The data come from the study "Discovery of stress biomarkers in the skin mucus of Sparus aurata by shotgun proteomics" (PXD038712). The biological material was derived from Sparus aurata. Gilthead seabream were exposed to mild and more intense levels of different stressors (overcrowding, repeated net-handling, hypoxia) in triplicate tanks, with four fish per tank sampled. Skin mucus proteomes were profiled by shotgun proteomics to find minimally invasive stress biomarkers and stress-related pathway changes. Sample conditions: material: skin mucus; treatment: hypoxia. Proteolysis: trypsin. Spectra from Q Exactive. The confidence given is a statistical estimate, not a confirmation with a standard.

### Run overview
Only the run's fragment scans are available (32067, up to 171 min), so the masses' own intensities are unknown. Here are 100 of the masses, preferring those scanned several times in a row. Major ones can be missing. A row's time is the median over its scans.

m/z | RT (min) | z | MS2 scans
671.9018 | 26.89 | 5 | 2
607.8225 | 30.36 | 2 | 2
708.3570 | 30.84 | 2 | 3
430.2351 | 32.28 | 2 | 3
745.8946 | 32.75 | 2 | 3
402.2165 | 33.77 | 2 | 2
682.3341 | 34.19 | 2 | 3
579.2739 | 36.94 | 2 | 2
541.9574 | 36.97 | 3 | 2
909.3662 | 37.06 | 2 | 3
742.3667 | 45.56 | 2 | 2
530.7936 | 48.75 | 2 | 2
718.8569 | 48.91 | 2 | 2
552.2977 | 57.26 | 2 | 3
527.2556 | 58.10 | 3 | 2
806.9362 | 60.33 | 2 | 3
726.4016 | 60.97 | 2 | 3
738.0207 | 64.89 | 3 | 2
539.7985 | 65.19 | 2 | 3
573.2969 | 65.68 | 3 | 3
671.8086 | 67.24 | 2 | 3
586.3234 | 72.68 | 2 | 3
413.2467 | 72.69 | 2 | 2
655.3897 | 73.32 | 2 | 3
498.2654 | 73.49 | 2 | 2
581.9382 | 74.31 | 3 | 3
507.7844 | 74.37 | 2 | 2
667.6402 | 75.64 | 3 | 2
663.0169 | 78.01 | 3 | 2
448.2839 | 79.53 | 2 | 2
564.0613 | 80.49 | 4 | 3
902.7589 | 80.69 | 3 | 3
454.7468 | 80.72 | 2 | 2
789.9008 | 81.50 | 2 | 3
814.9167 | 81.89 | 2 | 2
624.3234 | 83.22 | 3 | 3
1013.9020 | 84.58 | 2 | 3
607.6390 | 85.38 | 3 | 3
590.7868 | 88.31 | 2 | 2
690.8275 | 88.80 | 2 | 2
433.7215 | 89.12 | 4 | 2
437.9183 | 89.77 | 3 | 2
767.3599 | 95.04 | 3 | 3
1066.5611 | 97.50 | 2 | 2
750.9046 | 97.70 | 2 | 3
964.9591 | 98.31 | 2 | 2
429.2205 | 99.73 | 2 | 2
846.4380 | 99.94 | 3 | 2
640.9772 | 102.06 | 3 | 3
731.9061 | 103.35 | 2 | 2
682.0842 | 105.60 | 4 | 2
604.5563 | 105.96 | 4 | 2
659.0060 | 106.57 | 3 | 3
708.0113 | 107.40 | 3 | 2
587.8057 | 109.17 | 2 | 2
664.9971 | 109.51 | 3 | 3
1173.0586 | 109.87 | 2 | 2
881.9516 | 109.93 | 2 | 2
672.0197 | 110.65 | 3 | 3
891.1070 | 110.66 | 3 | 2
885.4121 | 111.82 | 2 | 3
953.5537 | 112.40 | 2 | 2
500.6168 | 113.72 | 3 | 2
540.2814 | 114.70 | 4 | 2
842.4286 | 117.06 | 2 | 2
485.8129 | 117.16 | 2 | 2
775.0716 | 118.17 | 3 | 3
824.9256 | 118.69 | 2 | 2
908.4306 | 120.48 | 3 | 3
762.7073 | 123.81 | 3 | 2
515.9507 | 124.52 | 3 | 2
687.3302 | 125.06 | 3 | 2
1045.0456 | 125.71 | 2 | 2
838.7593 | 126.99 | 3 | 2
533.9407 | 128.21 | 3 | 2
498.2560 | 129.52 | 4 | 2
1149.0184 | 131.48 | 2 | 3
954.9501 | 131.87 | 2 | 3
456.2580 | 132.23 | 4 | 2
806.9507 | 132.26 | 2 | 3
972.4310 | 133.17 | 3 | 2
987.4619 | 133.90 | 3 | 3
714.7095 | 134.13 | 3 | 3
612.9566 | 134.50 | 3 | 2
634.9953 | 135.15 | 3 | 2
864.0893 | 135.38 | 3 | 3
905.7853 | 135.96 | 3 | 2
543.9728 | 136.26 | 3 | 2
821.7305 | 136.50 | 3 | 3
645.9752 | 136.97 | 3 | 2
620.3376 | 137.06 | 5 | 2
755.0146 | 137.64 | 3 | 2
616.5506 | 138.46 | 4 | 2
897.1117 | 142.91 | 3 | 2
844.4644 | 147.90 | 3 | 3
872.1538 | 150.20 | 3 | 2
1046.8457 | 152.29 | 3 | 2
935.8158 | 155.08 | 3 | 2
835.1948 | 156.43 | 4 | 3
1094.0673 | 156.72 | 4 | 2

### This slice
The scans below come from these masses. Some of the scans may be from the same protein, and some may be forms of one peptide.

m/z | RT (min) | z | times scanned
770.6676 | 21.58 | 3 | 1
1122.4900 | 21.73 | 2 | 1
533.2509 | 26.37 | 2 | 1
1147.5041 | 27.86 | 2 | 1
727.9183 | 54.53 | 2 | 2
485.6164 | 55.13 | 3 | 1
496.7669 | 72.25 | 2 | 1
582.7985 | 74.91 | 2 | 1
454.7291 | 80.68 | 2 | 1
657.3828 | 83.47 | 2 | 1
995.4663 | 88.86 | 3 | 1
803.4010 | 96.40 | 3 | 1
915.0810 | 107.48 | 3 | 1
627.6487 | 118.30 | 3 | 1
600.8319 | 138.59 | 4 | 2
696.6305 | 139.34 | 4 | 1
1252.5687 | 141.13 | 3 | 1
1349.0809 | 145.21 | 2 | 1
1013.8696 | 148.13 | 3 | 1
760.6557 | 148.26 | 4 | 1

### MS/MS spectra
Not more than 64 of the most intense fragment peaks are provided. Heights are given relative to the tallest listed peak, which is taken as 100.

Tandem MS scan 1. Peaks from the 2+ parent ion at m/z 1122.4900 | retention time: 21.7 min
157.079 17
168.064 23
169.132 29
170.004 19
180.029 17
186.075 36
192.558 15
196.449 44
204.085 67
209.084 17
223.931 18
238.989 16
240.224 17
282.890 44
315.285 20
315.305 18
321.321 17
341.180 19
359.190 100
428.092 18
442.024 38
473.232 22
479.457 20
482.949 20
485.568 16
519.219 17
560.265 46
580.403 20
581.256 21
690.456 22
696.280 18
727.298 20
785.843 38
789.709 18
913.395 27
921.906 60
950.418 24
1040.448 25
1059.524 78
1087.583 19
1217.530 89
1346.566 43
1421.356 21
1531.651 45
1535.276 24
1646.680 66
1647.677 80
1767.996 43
Peak assignments: {"y3": 359.19, "y4": 473.23, "y5": 560.27, "y11": 1217.53, "y12": 1346.57, "y14": 1531.65, "y15": 1646.68, "y17(2+)": 921.91, "y18(2+)": 950.42, "y3-H2O": 341.18, "y8-NH3": 913.40, "b6-NH3": 581.26, "b7-NH3": 696.28, "y15 13C": 1647.68}
Top hit: TENGPVN(deam)GQEGTENQQSNPDK (strong, 90%)
Protein: Heat shock protein 4a (HSPA4, A0A671TS23)

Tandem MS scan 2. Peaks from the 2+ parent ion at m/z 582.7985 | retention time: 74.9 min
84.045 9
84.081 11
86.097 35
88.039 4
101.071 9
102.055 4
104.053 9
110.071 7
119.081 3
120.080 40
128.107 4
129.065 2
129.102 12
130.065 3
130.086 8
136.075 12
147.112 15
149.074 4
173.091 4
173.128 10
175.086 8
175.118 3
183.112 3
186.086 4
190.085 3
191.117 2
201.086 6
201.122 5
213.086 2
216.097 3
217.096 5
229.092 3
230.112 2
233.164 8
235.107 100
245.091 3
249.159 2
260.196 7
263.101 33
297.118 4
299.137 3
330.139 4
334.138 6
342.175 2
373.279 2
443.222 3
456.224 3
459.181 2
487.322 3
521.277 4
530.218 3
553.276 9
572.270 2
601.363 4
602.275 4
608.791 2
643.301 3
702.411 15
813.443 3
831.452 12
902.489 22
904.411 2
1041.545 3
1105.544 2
Peak assignments: {"y1": 147.11, "y2": 260.20, "y3": 373.28, "y4": 487.32, "y5": 601.36, "y6": 702.41, "y7": 831.45, "y8": 902.49, "b2": 263.10, "b3": 334.14, "y1-H2O": 129.10, "y1-NH3": 130.09, "y7-H2O": 813.44, "b2-H2O": 245.09, "a1": 88.04, "a2": 235.11, "int. AE-CO": 173.09, "int. AE": 201.09, "int. TN": 216.10, "int. NN": 229.09, "int. TNN": 330.14, "int. NNI": 342.18, "int. TNNI": 443.22, "int. ETNN": 459.18, "imm E-H2O": 84.05, "imm K-NH3": 84.08, "imm L/I": 86.10, "imm E": 102.06, "imm F": 120.08}
Top hit: DFAETNNILK (very strong, 99%)
Protein: GMP synthase [glutamine-hydrolyzing] (GMPS, A0A671YAN0)

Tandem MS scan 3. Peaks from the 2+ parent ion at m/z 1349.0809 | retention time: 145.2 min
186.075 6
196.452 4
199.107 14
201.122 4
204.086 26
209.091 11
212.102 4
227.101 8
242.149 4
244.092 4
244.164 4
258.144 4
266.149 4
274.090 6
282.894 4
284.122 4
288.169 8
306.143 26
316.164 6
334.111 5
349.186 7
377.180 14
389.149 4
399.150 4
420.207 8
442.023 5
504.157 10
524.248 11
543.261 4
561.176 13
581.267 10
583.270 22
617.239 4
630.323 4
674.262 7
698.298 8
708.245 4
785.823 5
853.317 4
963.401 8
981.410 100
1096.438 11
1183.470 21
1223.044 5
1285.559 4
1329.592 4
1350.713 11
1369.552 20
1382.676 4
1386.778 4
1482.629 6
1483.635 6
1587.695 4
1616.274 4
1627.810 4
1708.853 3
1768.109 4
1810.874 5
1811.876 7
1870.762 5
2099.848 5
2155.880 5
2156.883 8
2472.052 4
Peak assignments: {"y4": 420.21, "y5": 583.27, "y6": 698.30, "y9": 981.41, "y10": 1096.44, "y11": 1183.47, "y12": 1369.55, "y13": 1482.63, "y16": 1870.76, "y19": 2155.88, "b2": 227.10, "y2-H2O": 258.14, "y9-H2O": 963.40, "b2-H2O": 209.09, "b3-H2O": 306.14, "b4-H2O": 377.18, "b5-H2O": 524.25, "b6-H2O": 581.27, "a2": 199.11, "int. PPA": 266.15, "int. PGE": 284.12, "int. PAF": 316.16, "int. C(cam)DL": 389.15, "int. DPGE": 399.15, "int. PMC(cam)D": 504.16, "int. PMC(cam)DL": 617.24, "y13 13C": 1483.64, "y19 13C": 2156.88}
Top hit: EPPAFGPMC(cam)DLLWSDPGEDYGSEK (strong, 90%)
Protein: Serine/threonine-protein phosphatase (LOC115592682, A0A671XG56)

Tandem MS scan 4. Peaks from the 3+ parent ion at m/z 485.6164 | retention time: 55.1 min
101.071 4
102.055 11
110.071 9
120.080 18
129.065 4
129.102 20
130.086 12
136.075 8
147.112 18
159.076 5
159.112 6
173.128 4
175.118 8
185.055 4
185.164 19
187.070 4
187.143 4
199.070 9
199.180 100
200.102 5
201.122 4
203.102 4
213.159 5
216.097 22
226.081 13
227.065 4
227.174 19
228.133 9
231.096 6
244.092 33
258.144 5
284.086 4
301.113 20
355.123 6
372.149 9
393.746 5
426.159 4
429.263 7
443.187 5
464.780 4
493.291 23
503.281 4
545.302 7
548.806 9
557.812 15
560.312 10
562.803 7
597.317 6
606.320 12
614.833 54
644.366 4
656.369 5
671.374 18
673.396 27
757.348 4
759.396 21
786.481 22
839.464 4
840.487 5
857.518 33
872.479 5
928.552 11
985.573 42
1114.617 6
Peak assignments: {"y1": 147.11, "y4": 560.31, "y5": 673.40, "y6": 786.48, "y6(2+)": 393.75, "y7": 857.52, "y7(2+)": 429.26, "y8": 928.55, "y8(2+)": 464.78, "y9": 985.57, "y9(2+)": 493.29, "y10": 1114.62, "y10(2+)": 557.81, "y11(2+)": 614.83, "y12(2+)": 671.37, "b2": 227.17, "y1-H2O": 129.10, "y1-NH3": 130.09, "y2-H2O": 258.14, "y5-NH3": 656.37, "y7-NH3": 840.49, "y10-H2O(2+)": 548.81, "y11-NH3(2+)": 606.32, "a2": 199.18, "int. GA": 129.07, "int. EG-CO": 159.08, "int. EG": 187.07, "int. GAA": 200.10, "int. NE-CO": 216.10, "int. NE-H2O": 226.08, "int. IN": 228.13, "int. NE": 244.09, "int. NEG": 301.11, "int. NEGA": 372.15, "imm Q": 101.07, "imm E": 102.06}
Top hit: IINEGAAILRQEK (very strong, 99%)
Protein: Serine/threonine-protein phosphatase (LOC115592682, A0A671XG56)

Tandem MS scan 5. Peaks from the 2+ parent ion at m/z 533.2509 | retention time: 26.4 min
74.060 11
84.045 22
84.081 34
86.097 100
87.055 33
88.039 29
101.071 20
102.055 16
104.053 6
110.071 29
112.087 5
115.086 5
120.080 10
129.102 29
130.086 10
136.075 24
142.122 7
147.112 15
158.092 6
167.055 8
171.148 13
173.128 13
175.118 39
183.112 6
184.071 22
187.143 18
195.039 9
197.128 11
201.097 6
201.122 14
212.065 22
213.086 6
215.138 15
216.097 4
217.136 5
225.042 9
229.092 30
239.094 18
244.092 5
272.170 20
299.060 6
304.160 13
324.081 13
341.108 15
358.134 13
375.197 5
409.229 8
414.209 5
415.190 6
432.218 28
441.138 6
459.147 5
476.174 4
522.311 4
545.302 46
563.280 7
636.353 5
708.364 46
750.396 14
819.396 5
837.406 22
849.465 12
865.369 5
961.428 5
Peak assignments: {"y1": 175.12, "y2": 304.16, "y3": 432.22, "y4": 545.30, "y5": 708.36, "y6": 837.41, "b2": 229.09, "b3": 358.13, "y1-NH3": 158.09, "y3-H2O": 414.21, "y3-NH3": 415.19, "y6-H2O": 819.40, "b2-NH3": 212.07, "b3-NH3": 341.11, "a1": 87.06, "a2": 201.10, "int. NE-CO": 216.10, "int. NE": 244.09, "imm E-H2O": 84.05, "imm L/I": 86.10, "imm Q": 101.07, "imm E": 102.06, "imm R-NH3": 112.09, "imm Y": 136.08}
Top hit: NNEYLQER (very strong, 99%)
Protein: non-specific serine/threonine protein kinase (oxsr1, A0A671YA20)

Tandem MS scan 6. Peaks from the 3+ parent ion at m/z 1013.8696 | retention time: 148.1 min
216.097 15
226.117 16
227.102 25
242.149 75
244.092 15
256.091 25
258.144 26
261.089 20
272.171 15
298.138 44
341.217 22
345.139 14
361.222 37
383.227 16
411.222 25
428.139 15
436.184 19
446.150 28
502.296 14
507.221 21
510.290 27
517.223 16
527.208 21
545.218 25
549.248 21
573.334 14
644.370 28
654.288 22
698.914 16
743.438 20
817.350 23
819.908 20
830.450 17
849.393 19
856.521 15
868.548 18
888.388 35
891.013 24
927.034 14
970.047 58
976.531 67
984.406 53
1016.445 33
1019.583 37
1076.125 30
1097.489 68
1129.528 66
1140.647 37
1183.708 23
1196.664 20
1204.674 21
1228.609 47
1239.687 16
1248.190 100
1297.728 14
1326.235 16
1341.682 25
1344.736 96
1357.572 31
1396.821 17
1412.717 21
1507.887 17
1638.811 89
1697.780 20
Peak assignments: {"y4": 502.30, "y5": 573.33, "y6": 644.37, "y7": 743.44, "y8": 856.52, "y11": 1183.71, "y13": 1396.82, "y13(2+)": 698.91, "y17(2+)": 891.01, "y19(2+)": 970.05, "y20(2+)": 1019.58, "y21(2+)": 1076.13, "y22(2+)": 1140.65, "y23(2+)": 1204.67, "y24(2+)": 1248.19, "y25(2+)": 1297.73, "y26(2+)": 1326.24, "b5": 446.15, "b6": 545.22, "y2-NH3": 258.14, "y24-NH3(2+)": 1239.69, "b3-H2O": 256.09, "b5-H2O": 428.14, "b6-H2O": 527.21, "a6": 517.22, "int. SAG": 216.10, "int. AGL": 242.15, "int. ADG": 244.09, "int. AGLV": 341.22, "int. SQE": 345.14}
Top hit: DSADGVSQELVSAGLVDGRDLVIVAANLQK (very strong, 99%)
Protein: non-specific serine/threonine protein kinase (oxsr1, A0A671YA20)
Probably co-isolated: HLEGMSEEAIMELNLPTGIPIVYELDK/3 at m/z 1014.52, with y8 976.53, b9 984.41, b10 1097.49, y12 1344.74, b12 1357.57, b15 1697.78

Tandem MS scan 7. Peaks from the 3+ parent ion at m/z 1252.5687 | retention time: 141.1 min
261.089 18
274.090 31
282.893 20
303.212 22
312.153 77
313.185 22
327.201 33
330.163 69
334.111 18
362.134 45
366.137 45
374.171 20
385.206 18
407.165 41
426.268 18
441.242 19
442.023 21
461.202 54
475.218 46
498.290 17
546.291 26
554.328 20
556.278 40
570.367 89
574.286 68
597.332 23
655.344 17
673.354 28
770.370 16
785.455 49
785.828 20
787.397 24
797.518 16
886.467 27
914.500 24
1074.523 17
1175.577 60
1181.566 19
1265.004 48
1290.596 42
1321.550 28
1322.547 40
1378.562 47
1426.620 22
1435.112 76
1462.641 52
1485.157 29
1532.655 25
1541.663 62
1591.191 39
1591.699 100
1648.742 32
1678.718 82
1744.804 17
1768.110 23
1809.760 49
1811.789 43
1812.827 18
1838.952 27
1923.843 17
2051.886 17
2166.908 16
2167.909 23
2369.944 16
Peak assignments: {"y2": 303.21, "y5": 570.37, "y8": 785.46, "y9": 914.50, "y10": 1074.52, "y11": 1175.58, "y12": 1290.60, "y14": 1462.64, "y15": 1591.70, "y16": 1678.72, "y17": 1809.76, "y19": 2051.89, "y20": 2166.91, "y23(2+)": 1265.00, "y24(2+)": 1321.55, "y25(2+)": 1378.56, "y26(2+)": 1435.11, "y28(2+)": 1541.66, "y29(2+)": 1591.19, "b3": 330.16, "b4": 461.20, "b5": 574.29, "b6": 673.35, "b7": 787.40, "b8": 886.47, "y28-H2O(2+)": 1532.66, "b3-H2O": 312.15, "b5-H2O": 556.28, "b6-H2O": 655.34, "b7-NH3": 770.37, "a5": 546.29, "int. EM": 261.09, "int. VNV": 313.19, "int. LVN": 327.20, "int. TEM": 362.13, "int. EML": 374.17, "int. LVNV": 426.27, "int. NVLN": 441.24, "int. TEML": 475.22, "y20 13C": 2167.91}
Top hit: VTEMLVNVLNIC(cam)SDDELMSEGDDTC(cam)EGGTPAVRK with an M+1 precursor (very strong, 99%)
Protein: Serine/threonine-protein phosphatase (LOC115592682, A0A671XG56)

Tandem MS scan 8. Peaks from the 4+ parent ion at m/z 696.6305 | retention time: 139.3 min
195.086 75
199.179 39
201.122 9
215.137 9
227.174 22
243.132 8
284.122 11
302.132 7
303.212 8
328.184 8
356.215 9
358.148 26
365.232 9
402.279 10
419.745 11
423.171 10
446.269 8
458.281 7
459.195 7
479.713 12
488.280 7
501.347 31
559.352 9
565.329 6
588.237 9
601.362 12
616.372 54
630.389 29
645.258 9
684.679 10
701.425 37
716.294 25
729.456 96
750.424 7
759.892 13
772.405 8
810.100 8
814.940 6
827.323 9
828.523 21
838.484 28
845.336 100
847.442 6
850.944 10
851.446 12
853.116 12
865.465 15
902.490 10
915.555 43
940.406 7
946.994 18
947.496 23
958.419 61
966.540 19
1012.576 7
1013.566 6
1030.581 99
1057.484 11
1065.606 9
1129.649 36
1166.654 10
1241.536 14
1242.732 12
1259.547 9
Peak assignments: {"y4": 446.27, "y5": 559.35, "y6": 630.39, "y7": 701.43, "y8": 838.48, "y8(2+)": 419.75, "y9": 966.54, "y10": 1065.61, "y11": 1166.65, "y21(3+)": 772.41, "y22(3+)": 810.10, "y23(3+)": 853.12, "b2": 227.17, "b3": 356.22, "b13(2+)": 759.89, "b15-H2O(2+)": 850.94, "a2": 199.18, "b15-H2O(2+) 13C": 851.45}
Top hit: LLELLDRHVEEGNVTVQHAALSALR (strong, 90%)
Protein: Rap1 GTPase-GDP dissociation stimulator 1 (RAP1GDS1, A0A671UIR1)
Probably co-isolated: GHYTEGAELVDSVLDVVRK/3 at m/z 696.36, with b2 195.09, y2 303.21, b3 358.15, y3 402.28, b4 459.20, y4 501.35, b5 588.24, y5 616.37, b6 645.26, b7 716.29, y6 729.46, y7 828.52, b8 845.34, y8 915.56, b9 958.42, y9 1030.58, b10 1057.48, y10 1129.65, y11 1242.73, b12 1259.55

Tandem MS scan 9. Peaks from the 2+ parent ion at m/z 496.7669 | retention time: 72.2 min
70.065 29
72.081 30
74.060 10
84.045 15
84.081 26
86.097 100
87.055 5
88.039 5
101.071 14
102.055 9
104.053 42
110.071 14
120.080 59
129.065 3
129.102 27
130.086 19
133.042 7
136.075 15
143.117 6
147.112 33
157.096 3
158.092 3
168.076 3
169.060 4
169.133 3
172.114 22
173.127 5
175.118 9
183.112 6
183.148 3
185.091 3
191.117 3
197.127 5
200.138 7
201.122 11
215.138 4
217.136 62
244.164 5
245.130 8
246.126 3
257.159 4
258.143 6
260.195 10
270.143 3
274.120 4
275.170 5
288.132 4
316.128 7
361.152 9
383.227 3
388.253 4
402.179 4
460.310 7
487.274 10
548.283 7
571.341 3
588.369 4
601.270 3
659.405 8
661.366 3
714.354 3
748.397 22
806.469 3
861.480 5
Peak assignments: {"y1": 147.11, "y2": 275.17, "y3": 388.25, "y4": 548.28, "y5": 661.37, "y6": 748.40, "y7": 861.48, "b2": 245.13, "y1-H2O": 129.10, "y1-NH3": 130.09, "y2-H2O": 257.16, "y2-NH3": 258.14, "a2": 217.14, "int. LS-CO": 173.13, "int. LS-H2O": 183.11, "int. LS": 201.12, "int. LC(cam)-CO": 246.13, "int. LC(cam)": 274.12, "int. SLC(cam)": 361.15, "int. C(cam)LQ": 402.18, "imm Q-NH3": 84.05, "imm K-NH3": 84.08, "imm L/I": 86.10, "imm Q": 101.07, "imm M": 104.05, "imm C(cam)": 133.04}
Top hit: MLSLC(cam)LQK (moderate, 70%); alternatively MISLC(cam)LQK (very weak, 30%)
The sequence fits with Ile and with Leu.
Protein: non-specific serine/threonine protein kinase (oxsr1, A0A671YA20)

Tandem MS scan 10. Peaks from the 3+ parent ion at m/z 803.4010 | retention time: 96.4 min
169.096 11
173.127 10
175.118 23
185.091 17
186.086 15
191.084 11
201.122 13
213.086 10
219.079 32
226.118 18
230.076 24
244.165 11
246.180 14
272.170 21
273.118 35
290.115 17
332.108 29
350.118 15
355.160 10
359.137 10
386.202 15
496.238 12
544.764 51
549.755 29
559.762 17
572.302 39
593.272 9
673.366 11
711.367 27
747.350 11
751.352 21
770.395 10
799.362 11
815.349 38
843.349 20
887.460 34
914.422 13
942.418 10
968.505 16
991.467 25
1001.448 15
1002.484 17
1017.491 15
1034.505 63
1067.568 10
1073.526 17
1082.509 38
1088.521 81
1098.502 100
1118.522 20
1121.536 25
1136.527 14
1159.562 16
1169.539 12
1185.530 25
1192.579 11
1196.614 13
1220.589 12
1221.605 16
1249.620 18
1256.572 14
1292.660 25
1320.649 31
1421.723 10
Peak assignments: {"y2": 246.18, "y7": 747.35, "y9": 991.47, "y9(2+)": 496.24, "y10": 1088.52, "y10(2+)": 544.76, "y11": 1159.56, "b11": 1136.53, "b12": 1249.62, "b13": 1320.65, "b11-H2O": 1118.52, "b11-H2O(2+)": 559.76, "a13": 1292.66, "int. GQS": 273.12, "int. GQSL": 386.20}
Top hit: TDRVFGSTGQSLAPPFGGEEEVK (strong, 90%)
Protein: Tweety family member 1 (leng9, A0A671XMB9)
Probably co-isolated: MSMASPSVGSM(ox)FMAR/2 at m/z 803.35, with y1 175.12, b2 219.08, b3 350.12, y7 815.35, y8 914.42, y9 1001.45, y10 1098.50, y11 1185.53, y12 1256.57

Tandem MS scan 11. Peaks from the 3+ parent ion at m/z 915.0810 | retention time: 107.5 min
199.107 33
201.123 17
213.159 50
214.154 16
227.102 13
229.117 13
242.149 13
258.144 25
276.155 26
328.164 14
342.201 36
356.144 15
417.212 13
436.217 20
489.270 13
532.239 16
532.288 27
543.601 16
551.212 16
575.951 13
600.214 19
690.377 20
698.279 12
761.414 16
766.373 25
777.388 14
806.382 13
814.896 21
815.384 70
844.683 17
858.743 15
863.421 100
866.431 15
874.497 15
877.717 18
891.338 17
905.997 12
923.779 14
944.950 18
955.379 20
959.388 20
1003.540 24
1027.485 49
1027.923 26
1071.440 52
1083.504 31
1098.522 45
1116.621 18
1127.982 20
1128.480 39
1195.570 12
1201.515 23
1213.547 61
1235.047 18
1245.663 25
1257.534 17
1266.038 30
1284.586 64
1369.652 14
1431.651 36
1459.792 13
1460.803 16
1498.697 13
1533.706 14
Peak assignments: {"y2": 276.16, "y4": 551.21, "y5": 698.28, "y7": 955.38, "y15(2+)": 959.39, "y16(2+)": 1027.92, "y17(2+)": 1071.44, "y18(2+)": 1127.98, "y19(2+)": 1201.52, "y20(2+)": 1266.04, "b2": 213.16, "b3": 342.20, "b4": 489.27, "y2-H2O": 258.14, "y20-NH3(2+)": 1257.53, "y18(2+) 13C": 1128.48}
Top hit: LVEFLSHFQTDRAEDEQFC(cam)DEK (strong, 90%)
Protein: Calcium binding protein 39, like 1 (cab39l1, A0A671X367)
Probably co-isolated: ISPTFADAYSNMGNTLK/2 at m/z 915.45, with b2 201.12, y7 777.39, y9 1027.49, y10 1098.52, y11 1213.55, y12 1284.59, y13 1431.65

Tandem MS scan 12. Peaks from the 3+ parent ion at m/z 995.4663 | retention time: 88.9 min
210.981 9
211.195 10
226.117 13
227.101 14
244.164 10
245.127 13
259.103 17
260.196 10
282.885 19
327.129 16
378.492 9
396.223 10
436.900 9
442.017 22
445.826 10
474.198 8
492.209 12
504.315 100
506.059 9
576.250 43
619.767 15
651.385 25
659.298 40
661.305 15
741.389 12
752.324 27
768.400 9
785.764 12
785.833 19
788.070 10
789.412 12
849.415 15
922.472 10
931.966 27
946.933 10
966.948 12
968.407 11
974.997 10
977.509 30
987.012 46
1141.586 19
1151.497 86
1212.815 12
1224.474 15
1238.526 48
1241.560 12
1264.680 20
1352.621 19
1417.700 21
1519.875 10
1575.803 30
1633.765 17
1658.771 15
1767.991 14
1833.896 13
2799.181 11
Peak assignments: {"y6": 752.32, "y10": 1151.50, "y10(2+)": 576.25, "y11": 1238.53, "y11(2+)": 619.77, "b12": 1141.59, "b14": 1417.70, "b16": 1633.77, "b18": 1833.90}
Top hit: SAAGNTILGREAFESELSPSSQTSEC(cam)QK (weak, 60%); alternatively other (weak, 40%)
Protein: Si:ch211-113e8.9 (LOC115597376, A0A671XKZ5), if the peptide is right

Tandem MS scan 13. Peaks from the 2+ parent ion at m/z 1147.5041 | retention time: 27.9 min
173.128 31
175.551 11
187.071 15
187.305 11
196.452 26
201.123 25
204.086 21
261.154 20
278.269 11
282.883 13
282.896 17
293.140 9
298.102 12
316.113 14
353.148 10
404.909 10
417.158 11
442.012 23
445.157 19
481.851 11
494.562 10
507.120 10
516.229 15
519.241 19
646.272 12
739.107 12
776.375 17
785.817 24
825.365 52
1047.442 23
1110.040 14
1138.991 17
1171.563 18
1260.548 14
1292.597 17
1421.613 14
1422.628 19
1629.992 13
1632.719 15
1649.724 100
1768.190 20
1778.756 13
Peak assignments: {"y2": 261.15, "y4": 519.24, "y6": 776.38, "y11": 1292.60, "y12": 1421.61, "y14": 1649.72, "y14(2+)": 825.37, "y15": 1778.76, "y18(2+)": 1047.44, "b2": 201.12, "b5": 516.23, "y14-NH3": 1632.72, "a2": 173.13, "prec-NH3(2+)": 1138.99, "int. EG": 187.07, "int. EGE-H2O": 298.10, "int. EGE": 316.11, "int. EGEE": 445.16, "y12 13C": 1422.63}
Top hit: TVEGEEPMETDQTAKEEENK (strong, 90%)
Protein: Heat shock protein 4a (HSPA4, A0A671TS23)

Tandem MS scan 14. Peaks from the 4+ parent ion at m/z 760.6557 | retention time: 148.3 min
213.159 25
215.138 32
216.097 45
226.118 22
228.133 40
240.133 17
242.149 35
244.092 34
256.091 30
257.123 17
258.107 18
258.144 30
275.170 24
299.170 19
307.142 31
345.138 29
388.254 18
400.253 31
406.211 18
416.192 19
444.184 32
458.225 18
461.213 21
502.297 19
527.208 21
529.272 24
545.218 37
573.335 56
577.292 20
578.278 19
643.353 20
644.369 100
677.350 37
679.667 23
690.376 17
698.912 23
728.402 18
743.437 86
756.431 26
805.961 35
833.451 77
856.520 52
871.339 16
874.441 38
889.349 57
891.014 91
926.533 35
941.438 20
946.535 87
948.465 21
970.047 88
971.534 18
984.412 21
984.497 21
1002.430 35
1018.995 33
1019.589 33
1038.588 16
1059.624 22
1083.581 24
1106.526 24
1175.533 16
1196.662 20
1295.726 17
Same neutral mass as scan 6, at another charge and at about the same time. Shared peaks include that scan's y5, y6, y7, y8, y13(2+), y17(2+), y19(2+) and y20(2+).
Peak assignments: {"y2": 275.17, "y3": 388.25, "y4": 502.30, "y5": 573.34, "y6": 644.37, "y7": 743.44, "y8": 856.52, "y13(2+)": 698.91, "y14(2+)": 756.43, "y15(2+)": 805.96, "y17(2+)": 891.01, "y18(2+)": 926.53, "y19(2+)": 970.05, "y20(2+)": 1019.59, "b6": 545.22, "b9": 889.35, "b10": 1002.43, "y2-NH3": 258.14, "b3-H2O": 256.09, "b6-H2O": 527.21, "b9-H2O": 871.34, "int. LV": 213.16, "int. SQ": 216.10, "int. NL": 228.13, "int. LQ": 242.15, "int. ADG": 244.09, "int. AAN": 257.12, "int. QE": 258.11, "int. ANL": 299.17, "int. SQE": 345.14, "int. DGRD": 444.18, "int. SQEL": 458.23}
Top hit: DSADGVSQELVSAGLVDGRDLVIVAANLQK (very strong, 99%)
Protein: non-specific serine/threonine protein kinase (oxsr1, A0A671YA20)

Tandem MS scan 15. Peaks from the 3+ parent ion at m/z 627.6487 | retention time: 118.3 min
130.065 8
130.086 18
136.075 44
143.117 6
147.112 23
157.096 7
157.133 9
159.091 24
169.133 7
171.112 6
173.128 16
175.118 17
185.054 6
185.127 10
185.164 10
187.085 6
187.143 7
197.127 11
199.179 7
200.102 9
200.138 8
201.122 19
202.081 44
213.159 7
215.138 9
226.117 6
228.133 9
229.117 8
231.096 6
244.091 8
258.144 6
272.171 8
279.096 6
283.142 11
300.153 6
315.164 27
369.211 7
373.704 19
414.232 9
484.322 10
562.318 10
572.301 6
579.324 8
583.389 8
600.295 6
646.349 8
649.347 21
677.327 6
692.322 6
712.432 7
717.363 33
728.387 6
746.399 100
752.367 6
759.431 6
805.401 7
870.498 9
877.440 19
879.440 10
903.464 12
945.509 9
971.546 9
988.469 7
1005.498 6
Peak assignments: {"y1": 147.11, "y6": 562.32, "y7": 649.35, "y8": 746.40, "y8(2+)": 373.70, "y9": 877.44, "y10": 1005.50, "b2": 202.08, "b3": 315.16, "b4": 414.23, "b6": 692.32, "b7": 805.40, "y1-NH3": 130.09, "y4-NH3(2+)": 201.12, "y8-H2O": 728.39, "y10-NH3": 988.47, "b2-NH3": 185.05, "int. GI-CO": 143.12, "int. LA-CO": 157.13, "int. GI": 171.11, "int. LA": 185.13, "int. LV-CO": 185.16, "int. AQ": 200.10, "int. NL-CO": 200.14, "int. LV": 213.16, "int. NL": 228.13, "int. DL": 229.12, "int. YD": 279.10, "int. DLA": 300.15, "imm Y": 136.08}
Top hit: SNLVYDLAQMPSGSTGIK (strong, 90%)
Protein: Heat shock protein 4a (HSPA4, A0A671TS23)

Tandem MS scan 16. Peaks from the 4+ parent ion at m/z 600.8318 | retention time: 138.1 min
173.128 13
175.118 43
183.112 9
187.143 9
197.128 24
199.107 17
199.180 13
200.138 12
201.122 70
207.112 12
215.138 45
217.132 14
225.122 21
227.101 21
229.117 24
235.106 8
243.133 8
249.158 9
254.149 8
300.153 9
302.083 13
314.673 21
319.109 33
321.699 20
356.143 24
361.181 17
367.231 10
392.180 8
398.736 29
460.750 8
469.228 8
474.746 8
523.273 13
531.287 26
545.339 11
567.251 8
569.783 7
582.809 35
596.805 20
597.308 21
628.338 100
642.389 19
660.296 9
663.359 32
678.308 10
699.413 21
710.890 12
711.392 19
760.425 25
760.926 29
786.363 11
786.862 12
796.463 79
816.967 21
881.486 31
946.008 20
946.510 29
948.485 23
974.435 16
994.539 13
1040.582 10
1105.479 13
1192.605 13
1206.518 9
Peak assignments: {"y1": 175.12, "y5": 545.34, "y6": 642.39, "y6(2+)": 321.70, "y7": 699.41, "y8": 796.46, "y8(2+)": 398.74, "y10": 1040.58, "y13(2+)": 710.89, "y14(2+)": 760.43, "y15(2+)": 816.97, "y16(2+)": 881.49, "y17(2+)": 946.01, "y18(2+)": 994.54, "y18(3+)": 663.36, "b2": 243.13, "b3": 300.15, "b2-H2O": 225.12, "b18-NH3(2+)": 948.49, "a2": 215.14, "int. PEE": 356.14, "int. LPEE": 469.23, "y13(2+) 13C": 711.39, "y14(2+) 13C": 760.93, "y17(2+) 13C": 946.51}
Top hit: ELGLPEEIVSRHPFPGPGLSIR (very strong, 99%)
Protein: GMP synthase [glutamine-hydrolyzing] (GMPS, A0A671YAN0)

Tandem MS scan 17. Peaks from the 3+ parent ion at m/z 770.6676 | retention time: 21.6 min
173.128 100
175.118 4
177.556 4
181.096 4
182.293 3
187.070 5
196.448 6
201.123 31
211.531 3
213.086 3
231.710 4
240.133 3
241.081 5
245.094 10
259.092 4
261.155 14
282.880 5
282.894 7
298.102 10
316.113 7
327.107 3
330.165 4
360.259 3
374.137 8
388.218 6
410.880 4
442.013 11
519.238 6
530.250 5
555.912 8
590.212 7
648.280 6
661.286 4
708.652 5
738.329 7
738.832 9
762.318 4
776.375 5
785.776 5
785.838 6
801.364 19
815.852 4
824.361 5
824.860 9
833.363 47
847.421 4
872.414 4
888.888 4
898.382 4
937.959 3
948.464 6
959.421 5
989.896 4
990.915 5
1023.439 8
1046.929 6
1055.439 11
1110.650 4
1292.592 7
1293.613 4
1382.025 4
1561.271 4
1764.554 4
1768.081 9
Compared with scan 13, this peptide measures about 15.99 Da heavier. The peaks in common include scan 13's b2, y2, y4, y6 and y11. Moved by the same mass, divided by the ion's charge: that scan's y14(2+) to 833.36, y18(2+) to 1055.44.
Peak assignments: {"y2": 261.16, "y4": 519.24, "y5": 648.28, "y6": 776.38, "y7": 847.42, "y8": 948.46, "y11": 1292.59, "y14(2+)": 833.36, "y17(2+)": 990.92, "y18(2+)": 1055.44, "b2": 201.12, "b3": 330.17, "y9-NH3(2+)": 530.25, "y14-CH4SO(2+)": 801.36, "y14-H2O(2+)": 824.36, "y15-H2O(2+)": 888.89, "y18-CH4SO(2+)": 1023.44, "y18-NH3(2+)": 1046.93, "a2": 173.13, "int. EG": 187.07, "int. EE-H2O": 241.08, "int. PM(ox)": 245.09, "int. EE": 259.09, "int. EGE-H2O": 298.10, "int. EGE": 316.11, "int. EPM(ox)": 374.14, "int. PM(ox)ETD": 590.21, "y14-H2O(2+) 13C": 824.86}
Top hit: TVEGEEPM(ox)ETDQTAKEEENK (very strong, 99%)
Protein: Heat shock protein 4a (HSPA4, A0A671TS23)

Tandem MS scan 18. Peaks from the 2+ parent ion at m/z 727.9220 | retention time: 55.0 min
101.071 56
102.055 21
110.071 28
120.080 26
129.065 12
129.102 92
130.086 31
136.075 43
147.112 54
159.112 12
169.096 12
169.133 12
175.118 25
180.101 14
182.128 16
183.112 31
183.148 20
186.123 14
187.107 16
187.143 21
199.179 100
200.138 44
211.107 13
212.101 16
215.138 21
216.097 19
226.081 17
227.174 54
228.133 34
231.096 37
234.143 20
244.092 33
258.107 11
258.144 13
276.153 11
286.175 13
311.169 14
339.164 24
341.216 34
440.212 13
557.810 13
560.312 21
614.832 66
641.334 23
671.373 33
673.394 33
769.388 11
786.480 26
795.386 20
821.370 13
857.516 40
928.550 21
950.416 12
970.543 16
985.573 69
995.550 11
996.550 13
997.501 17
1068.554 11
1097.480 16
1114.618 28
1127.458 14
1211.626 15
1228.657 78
Same neutral mass as scan 4, at another charge and at about the same time. Recurring here: that scan's y6, y7, y8, y9, y10, y10(2+), y11(2+) and y12(2+).
Peak assignments: {"y1": 147.11, "y2": 276.15, "y4": 560.31, "y5": 673.39, "y6": 786.48, "y7": 857.52, "y8": 928.55, "y9": 985.57, "y10": 1114.62, "y10(2+)": 557.81, "y11": 1228.66, "y11(2+)": 614.83, "y12(2+)": 671.37, "b2": 227.17, "b3": 341.22, "y1-H2O": 129.10, "y1-NH3": 130.09, "y2-H2O": 258.14, "y11-NH3": 1211.63, "a2": 199.18, "int. GA": 129.07, "int. IN-CO": 200.14, "int. NE-CO": 216.10, "int. NE-H2O": 226.08, "int. IN": 228.13, "int. NE": 244.09, "int. QE": 258.11, "imm Q": 101.07, "imm E": 102.06}
Top hit: IINEGAAILRQEK (very strong, 99%)
Protein: Serine/threonine-protein phosphatase (LOC115592682, A0A671XG56)

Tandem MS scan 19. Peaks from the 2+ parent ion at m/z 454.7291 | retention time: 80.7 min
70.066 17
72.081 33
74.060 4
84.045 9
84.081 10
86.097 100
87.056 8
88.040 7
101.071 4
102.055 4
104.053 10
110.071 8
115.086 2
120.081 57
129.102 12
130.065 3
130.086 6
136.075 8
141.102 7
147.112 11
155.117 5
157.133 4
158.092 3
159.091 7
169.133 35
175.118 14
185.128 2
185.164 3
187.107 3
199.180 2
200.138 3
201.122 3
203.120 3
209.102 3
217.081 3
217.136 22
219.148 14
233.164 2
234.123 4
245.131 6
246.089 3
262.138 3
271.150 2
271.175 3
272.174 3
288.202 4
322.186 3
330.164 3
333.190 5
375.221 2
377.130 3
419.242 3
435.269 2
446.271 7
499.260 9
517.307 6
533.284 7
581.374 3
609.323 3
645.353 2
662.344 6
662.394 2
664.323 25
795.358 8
Peak assignments: {"y1": 175.12, "y2": 288.20, "y3": 419.24, "y4": 533.28, "y5": 664.32, "y6": 795.36, "b2": 245.13, "y1-NH3": 158.09, "y2-NH3": 271.18, "a2": 217.14, "int. MMN": 377.13, "imm L/I": 86.10, "imm N": 87.06, "imm M": 104.05}
Top hit: LMMNMLR (very strong, 99%)
Protein: Calcium binding protein 39, like 1 (cab39l1, A0A671X367)

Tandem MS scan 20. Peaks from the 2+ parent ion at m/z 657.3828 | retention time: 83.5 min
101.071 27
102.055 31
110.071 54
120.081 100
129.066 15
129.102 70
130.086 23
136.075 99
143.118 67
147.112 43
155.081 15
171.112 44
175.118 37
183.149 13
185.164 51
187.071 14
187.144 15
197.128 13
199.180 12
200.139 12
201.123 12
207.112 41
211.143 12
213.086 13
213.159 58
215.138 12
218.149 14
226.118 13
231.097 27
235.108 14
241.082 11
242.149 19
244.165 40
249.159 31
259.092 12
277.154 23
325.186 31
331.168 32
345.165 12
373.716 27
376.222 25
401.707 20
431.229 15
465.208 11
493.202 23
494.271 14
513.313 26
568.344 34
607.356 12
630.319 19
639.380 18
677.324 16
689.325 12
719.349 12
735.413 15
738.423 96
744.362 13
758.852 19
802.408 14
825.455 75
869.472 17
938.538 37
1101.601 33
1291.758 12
Peak assignments: {"y1": 175.12, "y4": 513.31, "y6": 738.42, "y7": 825.46, "y8": 938.54, "y9": 1101.60, "b2": 213.16, "b3": 376.22, "a2": 185.16, "imm Q": 101.07, "imm Y": 136.08}
Top hit: VLYLSPQPQLR (very strong, 99%)
Protein: Tweety family member 1 (leng9, A0A671XMB9)

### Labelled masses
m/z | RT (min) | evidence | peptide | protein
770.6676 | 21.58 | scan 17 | TVEGEEPM(ox)ETDQTAKEEENK | HSPA4
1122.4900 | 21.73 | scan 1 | TENGPVN(deam)GQEGTENQQSNPDK | HSPA4
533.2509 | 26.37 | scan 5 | NNEYLQER | oxsr1
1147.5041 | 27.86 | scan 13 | TVEGEEPMETDQTAKEEENK | HSPA4
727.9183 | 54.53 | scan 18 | IINEGAAILRQEK | Serine/threonine-protein phosphatase (A0A671XG56)
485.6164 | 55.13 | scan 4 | IINEGAAILRQEK | Serine/threonine-protein phosphatase (A0A671XG56)
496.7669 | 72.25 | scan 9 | MLSLC(cam)LQK (I or L uncertain) | oxsr1
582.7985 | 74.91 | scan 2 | DFAETNNILK | GMPS
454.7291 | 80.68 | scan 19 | LMMNMLR | cab39l1
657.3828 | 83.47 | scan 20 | VLYLSPQPQLR | leng9
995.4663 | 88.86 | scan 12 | SAAGNTILGREAFESELSPSSQTSEC(cam)QK (uncertain) | Si:ch211-113e8.9 (A0A671XKZ5), if the peptide is right
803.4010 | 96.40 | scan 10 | TDRVFGSTGQSLAPPFGGEEEVK | leng9
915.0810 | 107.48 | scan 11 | LVEFLSHFQTDRAEDEQFC(cam)DEK | cab39l1
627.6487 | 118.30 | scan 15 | SNLVYDLAQMPSGSTGIK | HSPA4
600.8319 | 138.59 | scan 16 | ELGLPEEIVSRHPFPGPGLSIR | GMPS
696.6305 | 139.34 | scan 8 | LLELLDRHVEEGNVTVQHAALSALR | RAP1GDS1
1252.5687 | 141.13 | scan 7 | VTEMLVNVLNIC(cam)SDDELMSEGDDTC(cam)EGGTPAVRK with an M+1 precursor | Serine/threonine-protein phosphatase (A0A671XG56)
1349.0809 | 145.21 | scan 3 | EPPAFGPMC(cam)DLLWSDPGEDYGSEK | Serine/threonine-protein phosphatase (A0A671XG56)
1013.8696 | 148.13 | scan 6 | DSADGVSQELVSAGLVDGRDLVIVAANLQK | oxsr1
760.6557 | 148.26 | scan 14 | DSADGVSQELVSAGLVDGRDLVIVAANLQK | oxsr1

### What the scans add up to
- Scans 1, 13, 15 and 17: 3 peptides of Heat shock protein 4a (HSPA4, A0A671TS23). These scans cover residues 85-102, 503-522 and 796-816 of its 837 residues.
- Scans 2 and 16: 2 peptides of GMP synthase [glutamine-hydrolyzing] (GMPS, A0A671YAN0). These scans cover residues 422-443 and 455-464 of its 690 residues.
- Scans 3, 4, 7 and 18: 3 peptides of Serine/threonine-protein phosphatase (LOC115592682, A0A671XG56). These scans cover residues 67-79, 223-246 and 364-397 of its 520 residues.
- Scans 5, 6, 9 and 14: 3 peptides of non-specific serine/threonine protein kinase (oxsr1, A0A671YA20). These scans cover residues 279-286, 308-315 and 467-496 of its 535 residues.
- Scans 10 and 20: 2 peptides of Tweety family member 1 (leng9, A0A671XMB9). These scans cover residues 208-230 and 464-474 of its 974 residues.
- Scans 11 and 19: 2 peptides of Calcium binding protein 39, like 1 (cab39l1, A0A671X367). These scans cover residues 258-264 and 302-323 of its 342 residues.